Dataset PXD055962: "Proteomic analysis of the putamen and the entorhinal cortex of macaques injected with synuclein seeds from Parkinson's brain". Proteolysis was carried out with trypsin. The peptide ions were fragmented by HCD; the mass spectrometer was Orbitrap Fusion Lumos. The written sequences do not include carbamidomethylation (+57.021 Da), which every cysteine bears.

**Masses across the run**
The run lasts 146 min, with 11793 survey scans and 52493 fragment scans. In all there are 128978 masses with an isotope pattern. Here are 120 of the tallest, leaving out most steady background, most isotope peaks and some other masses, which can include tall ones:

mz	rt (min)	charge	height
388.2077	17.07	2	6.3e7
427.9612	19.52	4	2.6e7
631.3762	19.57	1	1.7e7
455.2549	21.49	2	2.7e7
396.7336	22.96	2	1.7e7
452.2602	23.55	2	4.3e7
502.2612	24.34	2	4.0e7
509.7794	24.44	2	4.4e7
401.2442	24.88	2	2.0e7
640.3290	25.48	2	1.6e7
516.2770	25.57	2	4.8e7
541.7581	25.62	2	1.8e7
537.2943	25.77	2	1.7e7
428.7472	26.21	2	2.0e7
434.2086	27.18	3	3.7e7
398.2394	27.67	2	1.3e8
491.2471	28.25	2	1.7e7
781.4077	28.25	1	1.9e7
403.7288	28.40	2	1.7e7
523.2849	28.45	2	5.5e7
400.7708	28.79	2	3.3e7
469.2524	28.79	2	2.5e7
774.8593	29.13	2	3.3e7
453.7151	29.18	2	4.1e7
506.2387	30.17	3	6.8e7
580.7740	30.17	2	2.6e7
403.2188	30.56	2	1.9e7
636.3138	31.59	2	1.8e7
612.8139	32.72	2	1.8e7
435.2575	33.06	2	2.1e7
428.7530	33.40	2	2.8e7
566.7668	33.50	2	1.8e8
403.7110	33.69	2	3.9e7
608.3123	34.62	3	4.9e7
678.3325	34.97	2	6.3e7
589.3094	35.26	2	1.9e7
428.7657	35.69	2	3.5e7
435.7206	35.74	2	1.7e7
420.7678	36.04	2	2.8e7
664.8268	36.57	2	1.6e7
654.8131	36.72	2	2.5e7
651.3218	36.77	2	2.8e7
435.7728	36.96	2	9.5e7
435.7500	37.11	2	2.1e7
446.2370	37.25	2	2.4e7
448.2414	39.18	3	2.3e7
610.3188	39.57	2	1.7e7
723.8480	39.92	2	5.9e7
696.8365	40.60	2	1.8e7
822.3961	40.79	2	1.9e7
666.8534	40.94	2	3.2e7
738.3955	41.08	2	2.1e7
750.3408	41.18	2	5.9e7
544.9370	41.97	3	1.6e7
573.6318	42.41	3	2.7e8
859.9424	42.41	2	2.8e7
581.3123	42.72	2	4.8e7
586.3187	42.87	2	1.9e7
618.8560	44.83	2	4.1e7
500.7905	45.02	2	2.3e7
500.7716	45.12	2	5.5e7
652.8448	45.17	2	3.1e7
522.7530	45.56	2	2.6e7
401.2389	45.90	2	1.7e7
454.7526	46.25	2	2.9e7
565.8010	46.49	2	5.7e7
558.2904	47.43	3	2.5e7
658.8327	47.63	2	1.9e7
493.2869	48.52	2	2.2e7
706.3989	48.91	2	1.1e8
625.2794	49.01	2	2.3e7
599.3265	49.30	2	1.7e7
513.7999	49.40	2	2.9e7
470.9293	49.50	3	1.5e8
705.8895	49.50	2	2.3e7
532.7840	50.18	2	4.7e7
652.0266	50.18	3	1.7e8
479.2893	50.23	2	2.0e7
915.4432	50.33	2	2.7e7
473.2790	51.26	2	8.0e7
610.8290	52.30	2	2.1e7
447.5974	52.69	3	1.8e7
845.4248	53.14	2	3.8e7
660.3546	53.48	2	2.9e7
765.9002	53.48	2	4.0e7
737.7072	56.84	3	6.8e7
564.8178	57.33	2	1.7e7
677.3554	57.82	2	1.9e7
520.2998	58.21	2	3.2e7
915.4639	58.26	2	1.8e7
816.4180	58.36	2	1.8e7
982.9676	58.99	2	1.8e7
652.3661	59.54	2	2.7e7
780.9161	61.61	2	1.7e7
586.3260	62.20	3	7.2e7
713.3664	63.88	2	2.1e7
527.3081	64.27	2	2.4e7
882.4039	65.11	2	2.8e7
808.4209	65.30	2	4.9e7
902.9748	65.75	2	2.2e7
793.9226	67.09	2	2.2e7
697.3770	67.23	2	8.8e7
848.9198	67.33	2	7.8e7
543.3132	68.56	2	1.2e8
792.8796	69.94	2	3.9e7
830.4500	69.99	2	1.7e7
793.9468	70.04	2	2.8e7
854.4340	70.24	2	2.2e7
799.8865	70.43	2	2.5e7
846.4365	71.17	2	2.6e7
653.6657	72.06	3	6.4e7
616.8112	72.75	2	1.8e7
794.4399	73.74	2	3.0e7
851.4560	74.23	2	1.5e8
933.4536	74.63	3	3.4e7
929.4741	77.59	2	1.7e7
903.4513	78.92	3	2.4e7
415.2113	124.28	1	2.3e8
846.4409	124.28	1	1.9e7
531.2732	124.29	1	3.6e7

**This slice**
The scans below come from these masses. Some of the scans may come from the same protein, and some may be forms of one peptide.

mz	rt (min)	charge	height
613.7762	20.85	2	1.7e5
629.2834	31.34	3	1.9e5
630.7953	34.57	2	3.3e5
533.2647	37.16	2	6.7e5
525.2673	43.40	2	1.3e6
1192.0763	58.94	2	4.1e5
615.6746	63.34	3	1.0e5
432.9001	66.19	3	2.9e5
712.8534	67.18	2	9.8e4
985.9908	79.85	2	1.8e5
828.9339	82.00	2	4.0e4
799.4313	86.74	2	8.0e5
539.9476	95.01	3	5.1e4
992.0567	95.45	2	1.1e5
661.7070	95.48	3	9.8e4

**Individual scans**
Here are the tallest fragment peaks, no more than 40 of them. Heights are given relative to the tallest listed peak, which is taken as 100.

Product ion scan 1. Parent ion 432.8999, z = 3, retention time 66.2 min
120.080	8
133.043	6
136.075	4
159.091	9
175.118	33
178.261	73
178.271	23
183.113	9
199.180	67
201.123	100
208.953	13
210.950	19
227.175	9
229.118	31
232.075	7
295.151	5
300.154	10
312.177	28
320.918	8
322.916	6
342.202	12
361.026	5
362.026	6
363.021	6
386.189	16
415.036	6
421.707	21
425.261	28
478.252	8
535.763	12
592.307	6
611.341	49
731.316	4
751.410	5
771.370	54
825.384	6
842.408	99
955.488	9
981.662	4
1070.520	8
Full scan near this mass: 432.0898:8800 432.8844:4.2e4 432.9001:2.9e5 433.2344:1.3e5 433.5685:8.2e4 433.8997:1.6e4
Peptide call: LLDIACWLHR
Certainty: very strong, 99%
Protein: Cathepsin D (CTSD, A9L947, Papio anubis)
Ion assignments: LD-CO internal 201.123 | y_6 842.408 | a_2 199.180 | y_5 771.370 | y_4 611.341 | y_1 175.118 | LD internal 229.118 | y_3 425.261 | y_2 312.177 | y_6^2+ 421.707 | y_5^2+ 386.189 | y_8^2+ 535.763 | b_3 342.202 | DIA internal 300.154 | b_2 227.175 | immonium W 159.091 | y_7 955.488 | y_8 1070.520 | y_7^2+ 478.252 | AC internal 232.075 | y_9^2+ 592.307 | y_6-NH3 825.384 | immonium C(cam) 133.043 | y_2-NH3 295.151

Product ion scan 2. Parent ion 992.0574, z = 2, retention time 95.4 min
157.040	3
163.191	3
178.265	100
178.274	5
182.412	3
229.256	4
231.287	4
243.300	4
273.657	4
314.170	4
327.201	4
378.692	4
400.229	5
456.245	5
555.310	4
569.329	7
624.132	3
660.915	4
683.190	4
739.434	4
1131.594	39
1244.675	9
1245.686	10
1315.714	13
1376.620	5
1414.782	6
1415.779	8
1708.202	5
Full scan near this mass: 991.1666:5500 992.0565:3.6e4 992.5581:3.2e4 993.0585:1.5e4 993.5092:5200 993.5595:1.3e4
Peptide call: AALAELVALPCLFTLQPR
Certainty: strong, 90%
Protein: Neurocan core protein (NCAN, A0A0A0MXI6, Papio anubis)
Ion assignments: y_9 1131.594 | y_11 1315.714 | y_10 iso1 1245.686 | y_10 1244.675 | y_12 iso1 1415.779 | b_6 569.329 | y_12 1414.782 | b_5 456.245 | y_3 400.229 | b_8 739.434 | b_4 327.201 | LAE internal 314.170

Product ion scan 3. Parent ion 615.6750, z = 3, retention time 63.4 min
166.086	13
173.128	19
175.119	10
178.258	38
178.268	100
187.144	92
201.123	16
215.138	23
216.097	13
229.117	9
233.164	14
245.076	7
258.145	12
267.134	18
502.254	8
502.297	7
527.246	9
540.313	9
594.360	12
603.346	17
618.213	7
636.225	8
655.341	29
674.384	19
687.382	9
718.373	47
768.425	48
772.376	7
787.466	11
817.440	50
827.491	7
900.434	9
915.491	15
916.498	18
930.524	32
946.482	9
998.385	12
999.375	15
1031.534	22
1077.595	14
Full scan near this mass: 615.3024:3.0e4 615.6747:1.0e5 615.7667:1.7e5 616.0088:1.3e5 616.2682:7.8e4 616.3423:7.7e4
Peptide call: DLKPSNIFLVDTNQIK
Certainty: very strong, 99%
Protein: Interferon-induced, double-stranded RNA-activated protein kinase (EIF2AK2, A0A096NH56, Papio anubis)
Ion assignments: y_7 817.440 | b_7 768.425 | y_6 718.373 | y_8 930.524 | b_6 655.341 | y_5 603.346 | a_2 201.123 | b_8 915.491 | y_9 1077.595 | b_2 229.117 | y_4 502.297

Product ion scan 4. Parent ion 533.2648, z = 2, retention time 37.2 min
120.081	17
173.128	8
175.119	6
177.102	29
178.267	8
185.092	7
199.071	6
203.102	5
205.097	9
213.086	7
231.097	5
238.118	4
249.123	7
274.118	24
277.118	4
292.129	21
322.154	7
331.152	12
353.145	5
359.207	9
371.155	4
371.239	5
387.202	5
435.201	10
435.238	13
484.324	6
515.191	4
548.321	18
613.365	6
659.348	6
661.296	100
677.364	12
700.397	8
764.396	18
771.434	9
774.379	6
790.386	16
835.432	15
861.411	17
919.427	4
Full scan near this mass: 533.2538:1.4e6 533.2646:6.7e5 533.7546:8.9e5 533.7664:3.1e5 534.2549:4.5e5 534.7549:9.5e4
Peptide call: ETASELLM[+15.9949]R
Certainty: very strong, 99%
Protein: Spectrin beta chain (SPTBN1, A0A096NAR9, Papio anubis)
Ion assignments: y_4 548.321 | y_6 764.396 | y_7 835.432 | y_3 435.238 | y_5 677.364 | y_7-CH4SO 771.434 | y_6-CH4SO 700.397 | y_2 322.154 | b_2-H2O 213.086 | y_4-CH4SO 484.324 | y_5-H2O 659.348 | y_1 175.119 | y_5-CH4SO 613.365 | a_2 203.102 | y_3-CH4SO 371.239 | b_2 231.097 | b_4-H2O 371.155
Probably mixed in: GFSIPECQK (2+), giving b_2 205.097 | b_3 292.129 | y_3 435.201 | y_5 661.296 | y_6 774.379 | y_7 861.411

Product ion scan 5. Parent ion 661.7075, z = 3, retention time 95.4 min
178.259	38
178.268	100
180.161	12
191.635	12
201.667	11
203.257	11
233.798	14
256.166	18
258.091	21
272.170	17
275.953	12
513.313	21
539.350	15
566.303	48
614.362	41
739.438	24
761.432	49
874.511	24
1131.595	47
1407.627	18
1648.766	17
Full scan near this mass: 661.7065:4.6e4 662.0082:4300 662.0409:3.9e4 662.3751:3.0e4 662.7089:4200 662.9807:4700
Peptide call: AALAELVALPCLFTLQPR
Certainty: strong, 90%
Protein: Neurocan core protein (NCAN, A0A0A0MXI6, Papio anubis)
Ion assignments: y_6 761.432 | y_9^2+ 566.303 | y_9 1131.595 | y_5 614.362 | b_8 739.438 | y_7 874.511 | y_4 513.313 | PC internal 258.091 | b_3 256.166 | y_2 272.170

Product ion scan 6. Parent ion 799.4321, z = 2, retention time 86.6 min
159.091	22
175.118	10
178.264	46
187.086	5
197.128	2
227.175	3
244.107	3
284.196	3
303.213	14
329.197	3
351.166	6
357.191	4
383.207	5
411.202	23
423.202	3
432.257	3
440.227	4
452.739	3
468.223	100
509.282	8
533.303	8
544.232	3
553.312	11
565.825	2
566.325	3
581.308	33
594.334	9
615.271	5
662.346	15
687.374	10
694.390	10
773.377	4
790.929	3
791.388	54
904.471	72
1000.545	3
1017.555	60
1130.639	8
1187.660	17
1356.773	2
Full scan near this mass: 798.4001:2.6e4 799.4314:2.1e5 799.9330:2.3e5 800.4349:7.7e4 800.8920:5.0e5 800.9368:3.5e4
Peptide call: [-17.0265]-QLWGLLIEETEKR
Certainty: very strong, 99%
Protein: Spectrin beta chain (SPTBN1, A0A096NAR9, Papio anubis)
Ion assignments: b_4 468.223 | y_7 904.471 | y_8 1017.555 | y_6 791.388 | b_5 581.308 | b_3 411.202 | immonium W 159.091 | y_10 1187.660 | y_5 662.346 | y_2 303.213 | a_5 553.312 | y_1 175.118 | b_6 694.390 | y_11^2+ 687.374 | y_10^2+ 594.334 | y_9 1130.639 | y_4 533.303 | y_8^2+ 509.282 | a_3 383.207 | a_4 440.227 | LWG internal 357.191 | y_6-H2O 773.377 | GLL internal 284.196 | y_7^2+ 452.739 | WG internal 244.107 | LL internal 227.175 | y_9^2+ iso1 566.325 | y_3 432.257 | a_2 197.128 | y_9^2+ 565.825

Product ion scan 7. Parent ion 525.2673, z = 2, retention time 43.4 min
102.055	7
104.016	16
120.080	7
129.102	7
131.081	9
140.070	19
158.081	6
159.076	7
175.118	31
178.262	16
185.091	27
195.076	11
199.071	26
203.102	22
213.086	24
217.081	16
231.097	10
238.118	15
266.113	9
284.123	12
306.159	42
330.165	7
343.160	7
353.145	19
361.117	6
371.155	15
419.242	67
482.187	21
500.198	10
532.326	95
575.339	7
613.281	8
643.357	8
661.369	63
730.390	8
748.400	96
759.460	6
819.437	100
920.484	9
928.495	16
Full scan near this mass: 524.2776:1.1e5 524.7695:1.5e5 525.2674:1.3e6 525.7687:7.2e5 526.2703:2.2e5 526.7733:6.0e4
Compared with scan 4, the neutral mass is about 16.00 Da lighter. The peaks in common include scan 4's b_2 and y_1. Moved by the same mass: that scan's y_2 to 306.159, y_3 to 419.242, y_4 to 532.326, y_5 to 661.369, y_6 to 748.400.
Peptide call: ETASELLMR
Certainty: very strong, 99%
Protein: Spectrin beta chain (SPTBN1, A0A096NAR9, Papio anubis)
Ion assignments: y_7 819.437 | y_6 748.400 | y_4 532.326 | y_3 419.242 | y_5 661.369 | y_2 306.159 | y_1 175.118 | SE-H2O internal 199.071 | b_2-H2O 213.086 | a_2 203.102 | SE internal 217.081 | b_4-H2O 371.155 | b_3-H2O 284.123 | b_2 231.097 | b_5-H2O 500.198 | y_8 920.484 | AS-CO internal 131.081 | y_5-H2O 643.357 | y_6-H2O 730.390 | b_6-H2O 613.281 | SEL internal 330.165 | a_1 102.055 | AS internal 159.076

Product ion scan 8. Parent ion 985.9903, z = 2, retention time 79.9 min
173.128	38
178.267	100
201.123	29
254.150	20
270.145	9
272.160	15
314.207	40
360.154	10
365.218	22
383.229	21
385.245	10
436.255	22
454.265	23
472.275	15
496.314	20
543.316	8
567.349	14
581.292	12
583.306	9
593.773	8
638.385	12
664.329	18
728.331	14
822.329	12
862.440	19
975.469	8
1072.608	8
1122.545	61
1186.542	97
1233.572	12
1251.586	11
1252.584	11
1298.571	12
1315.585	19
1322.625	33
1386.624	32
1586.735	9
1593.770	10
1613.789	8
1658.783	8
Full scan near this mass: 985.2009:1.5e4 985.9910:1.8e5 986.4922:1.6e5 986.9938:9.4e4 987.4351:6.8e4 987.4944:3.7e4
Peptide call: SLLASLAEPDFVM[+15.9949]TDFAK
Certainty: very strong, 99%
Protein: Ubiquitin-like modifier-activating enzyme 1 (UBA1, A0A096N6N8, Papio anubis)
Ion assignments: y_10 1186.542 | y_10-CH4SO 1122.545 | b_3 314.207 | a_2 173.128 | y_12-CH4SO 1322.625 | y_12 1386.624 | b_2 201.123 | b_5-H2O 454.265 | y_3 365.218 | LAS-H2O internal 254.150 | y_11 1315.585 | y_6-CH4SO 664.329 | LAS internal 272.160 | b_5 472.275 | b_6-H2O 567.349 | y_6 728.331 | y_5 581.292 | b_7-H2O 638.385 | y_11-CH4SO iso1 1252.584 | y_11-CH4SO 1251.586 | PDF internal 360.154 | y_15-CH4SO 1593.770 | b_4 385.245 | y_14 1586.735 | y_10^2+ 593.773

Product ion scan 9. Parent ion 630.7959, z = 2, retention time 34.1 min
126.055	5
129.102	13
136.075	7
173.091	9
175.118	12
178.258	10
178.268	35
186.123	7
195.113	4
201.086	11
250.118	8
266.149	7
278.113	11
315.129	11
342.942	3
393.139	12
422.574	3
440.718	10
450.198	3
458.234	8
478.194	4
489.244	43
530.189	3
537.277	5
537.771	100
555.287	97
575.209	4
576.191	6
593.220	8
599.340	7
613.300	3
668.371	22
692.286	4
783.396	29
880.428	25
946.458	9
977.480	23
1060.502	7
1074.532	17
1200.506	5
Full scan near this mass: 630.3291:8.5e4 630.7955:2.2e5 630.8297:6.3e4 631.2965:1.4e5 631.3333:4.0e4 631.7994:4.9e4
Peptide call: AENYDIPPADR
Certainty: very strong, 99%
Protein: Ubiquitin-like modifier-activating enzyme 1 (UBA1, A0A096N6N8, Papio anubis)
Ion assignments: y_5 555.287 | y_7 783.396 | y_6 668.371 | NYD internal 393.139 | y_1 175.118 | b_2 201.086 | NY internal 278.113 | b_3 315.129 | y_8 946.458 | a_2 173.091 | y_4 458.234 | b_5 593.220 | NY-CO internal 250.118 | y_9 1060.502 | immonium Y 136.075 | PPA internal 266.149 | b_5-NH3 576.191 | y_5-H2O 537.277 | b_4 478.194 | b_5-H2O 575.209 | PP internal 195.113 | a_4 450.198

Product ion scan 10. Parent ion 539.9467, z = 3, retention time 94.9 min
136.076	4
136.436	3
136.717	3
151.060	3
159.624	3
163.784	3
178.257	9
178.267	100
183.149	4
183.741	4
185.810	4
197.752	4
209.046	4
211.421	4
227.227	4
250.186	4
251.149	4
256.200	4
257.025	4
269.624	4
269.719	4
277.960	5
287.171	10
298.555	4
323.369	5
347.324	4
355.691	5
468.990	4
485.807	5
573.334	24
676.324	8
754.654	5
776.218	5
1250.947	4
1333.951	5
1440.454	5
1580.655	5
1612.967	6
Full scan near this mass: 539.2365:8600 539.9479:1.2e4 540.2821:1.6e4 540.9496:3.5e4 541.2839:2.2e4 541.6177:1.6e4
Peptide call: not identified

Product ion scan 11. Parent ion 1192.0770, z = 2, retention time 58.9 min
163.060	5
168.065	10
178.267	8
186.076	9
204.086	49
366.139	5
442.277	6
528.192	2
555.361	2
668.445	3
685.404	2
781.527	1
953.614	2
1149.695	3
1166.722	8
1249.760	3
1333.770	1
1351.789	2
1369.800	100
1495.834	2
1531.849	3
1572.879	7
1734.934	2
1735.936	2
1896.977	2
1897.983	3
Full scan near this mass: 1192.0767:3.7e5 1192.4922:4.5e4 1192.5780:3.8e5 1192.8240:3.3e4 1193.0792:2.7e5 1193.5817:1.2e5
Peptide call: VN[+1216.4229]ATLLLGPLR
Certainty: strong, 90%
Protein: Neurocan core protein (NCAN, A0A0A0MXI6, Papio anubis)
Ion assignments: Y1 1369.800 | ox HexNAc 204.086 | ox HexNAc-2H2O 168.065 | ox HexNAc-H2O 186.076 | Y0 1166.722 | Y2 1572.879 | y_4 442.277 | ox HexHexNAc 366.139 | Y4 iso1 1897.983 | y_6 668.445 | ox Hex2HexNAc 528.192 | y_5 555.361 | Y3 iso1 1735.936 | Y4 1896.977 | y_9 953.614 | Y3 1734.934 | Y1^2+ 685.404 | y_7 781.527

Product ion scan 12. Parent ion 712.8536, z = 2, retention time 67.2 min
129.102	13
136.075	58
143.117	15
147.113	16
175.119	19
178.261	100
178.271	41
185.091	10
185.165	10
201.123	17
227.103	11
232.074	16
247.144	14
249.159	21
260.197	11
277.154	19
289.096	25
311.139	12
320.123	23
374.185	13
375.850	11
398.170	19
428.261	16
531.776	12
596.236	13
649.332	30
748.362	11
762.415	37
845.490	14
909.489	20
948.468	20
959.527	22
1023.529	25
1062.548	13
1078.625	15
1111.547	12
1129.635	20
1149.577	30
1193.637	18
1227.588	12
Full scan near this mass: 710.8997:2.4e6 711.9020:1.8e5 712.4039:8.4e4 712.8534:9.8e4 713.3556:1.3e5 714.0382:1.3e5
Peptide call: ACGLNFIDLM[+15.9949]VR
Certainty: very strong, 99%
Protein: Vesicle amine transport 1 like (VAT1L, A0A096NH62, Papio anubis)
Ion assignments: y_6 762.415 | y_5 649.332 | y_8 1023.529 | b_3 289.096 | y_8-CH4SO 959.527 | y_10-CH4SO 1129.635 | y_7 909.489 | y_1 175.119 | y_10 1193.637 | b_2 232.074 | y_7-CH4SO 845.490

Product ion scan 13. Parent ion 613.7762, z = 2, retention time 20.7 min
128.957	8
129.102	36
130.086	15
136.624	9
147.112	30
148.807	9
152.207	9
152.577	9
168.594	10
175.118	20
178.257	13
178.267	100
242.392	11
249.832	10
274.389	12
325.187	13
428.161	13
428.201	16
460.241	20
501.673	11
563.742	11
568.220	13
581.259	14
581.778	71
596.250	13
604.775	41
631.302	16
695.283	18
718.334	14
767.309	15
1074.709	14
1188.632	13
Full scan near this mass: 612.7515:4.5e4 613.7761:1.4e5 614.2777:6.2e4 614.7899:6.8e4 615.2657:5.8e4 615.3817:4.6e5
Peptide call: [-17.0265]-QLM[+15.9949]HSGNPSEK
Certainty: very strong, 99%
Protein: Spectrin beta chain (SPTBN1, A0A096NAR9, Papio anubis)
Ion assignments: precursor-CH4SO^2+ 581.778 | precursor-H2O^2+ 604.775 | y_1-H2O 129.102 | y_1 147.112 | y_4 460.241 | y_6 631.302 | y_8^2+ 428.201 | b_7 767.309 | y_1-NH3 130.086 | y_7 718.334 | b_5 596.250

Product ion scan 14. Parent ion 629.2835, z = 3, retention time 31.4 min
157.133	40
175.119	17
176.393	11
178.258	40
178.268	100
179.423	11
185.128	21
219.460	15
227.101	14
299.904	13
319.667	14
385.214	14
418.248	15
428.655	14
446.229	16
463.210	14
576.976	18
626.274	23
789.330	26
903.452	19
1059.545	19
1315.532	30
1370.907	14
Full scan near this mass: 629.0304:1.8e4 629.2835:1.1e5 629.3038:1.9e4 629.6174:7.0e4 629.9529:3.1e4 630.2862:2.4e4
Peptide call: ALEEKPDDAQYYCQR
Certainty: strong, 90%
Protein: Protein SGT1 homolog (SUGT1, A0A8I5NCL0, Papio anubis)
Ion assignments: a_2 157.133 | y_10 1315.532 | y_5 789.330 | y_4 626.274 | b_2 185.128 | y_1 175.119 | y_3 463.210

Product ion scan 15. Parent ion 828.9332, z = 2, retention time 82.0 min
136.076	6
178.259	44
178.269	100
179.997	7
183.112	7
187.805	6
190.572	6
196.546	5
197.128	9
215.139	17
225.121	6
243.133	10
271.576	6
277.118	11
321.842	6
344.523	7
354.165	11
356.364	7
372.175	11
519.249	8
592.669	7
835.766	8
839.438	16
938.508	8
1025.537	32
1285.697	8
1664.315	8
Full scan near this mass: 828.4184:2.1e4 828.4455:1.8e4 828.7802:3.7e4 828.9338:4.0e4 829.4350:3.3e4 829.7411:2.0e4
Peptide call: EIEFISVGGFGQVFK
Certainty: strong, 90%
Protein: Interferon-induced, double-stranded RNA-activated protein kinase (EIF2AK2, A0A096NH56, Papio anubis)
Ion assignments: y_10 1025.537 | a_2 215.139 | y_8 839.438 | b_3-H2O 354.165 | b_3 372.175 | b_2 243.133 | b_4 519.249 | y_12 1285.697 | y_9 938.508 | b_2-H2O 225.121

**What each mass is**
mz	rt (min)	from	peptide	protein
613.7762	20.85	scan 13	[-17.0265]-QLM[+15.9949]HSGNPSEK	SPTBN1
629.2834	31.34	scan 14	ALEEKPDDAQYYCQR	SUGT1
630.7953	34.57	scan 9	AENYDIPPADR	UBA1
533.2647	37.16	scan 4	ETASELLM[+15.9949]R	SPTBN1
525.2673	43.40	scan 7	ETASELLMR	SPTBN1
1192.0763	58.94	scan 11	VN[+1216.4229]ATLLLGPLR	NCAN
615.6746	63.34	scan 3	DLKPSNIFLVDTNQIK	EIF2AK2
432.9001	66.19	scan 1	LLDIACWLHR	CTSD
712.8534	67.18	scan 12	ACGLNFIDLM[+15.9949]VR	VAT1L
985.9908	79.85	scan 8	SLLASLAEPDFVM[+15.9949]TDFAK	UBA1
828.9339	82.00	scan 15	EIEFISVGGFGQVFK	EIF2AK2
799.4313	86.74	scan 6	[-17.0265]-QLWGLLIEETEKR	SPTBN1
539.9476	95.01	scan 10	not assigned	-
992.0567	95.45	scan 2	AALAELVALPCLFTLQPR	NCAN
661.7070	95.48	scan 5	AALAELVALPCLFTLQPR	NCAN

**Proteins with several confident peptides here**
- Scans 2, 5 and 11: 2 peptides of Neurocan core protein (NCAN, A0A0A0MXI6, Papio anubis). These scans cover residues 49-66 and 121-131 of its 1320 residues.
- Scans 3 and 15: 2 peptides of Interferon-induced, double-stranded RNA-activated protein kinase (EIF2AK2, A0A096NH56, Papio anubis). These scans cover residues 267-281 and 412-427 of its 548 residues.
- Scans 4, 6, 7 and 13: 3 peptides of Spectrin beta chain (SPTBN1, A0A096NAR9, Papio anubis). These scans cover residues 914-924, 1262-1270 and 1572-1584 of its 2364 residues.
- Scans 8 and 9: 2 peptides of Ubiquitin-like modifier-activating enzyme 1 (UBA1, A0A096N6N8, Papio anubis). These scans cover residues 311-328 and 876-886 of its 1064 residues.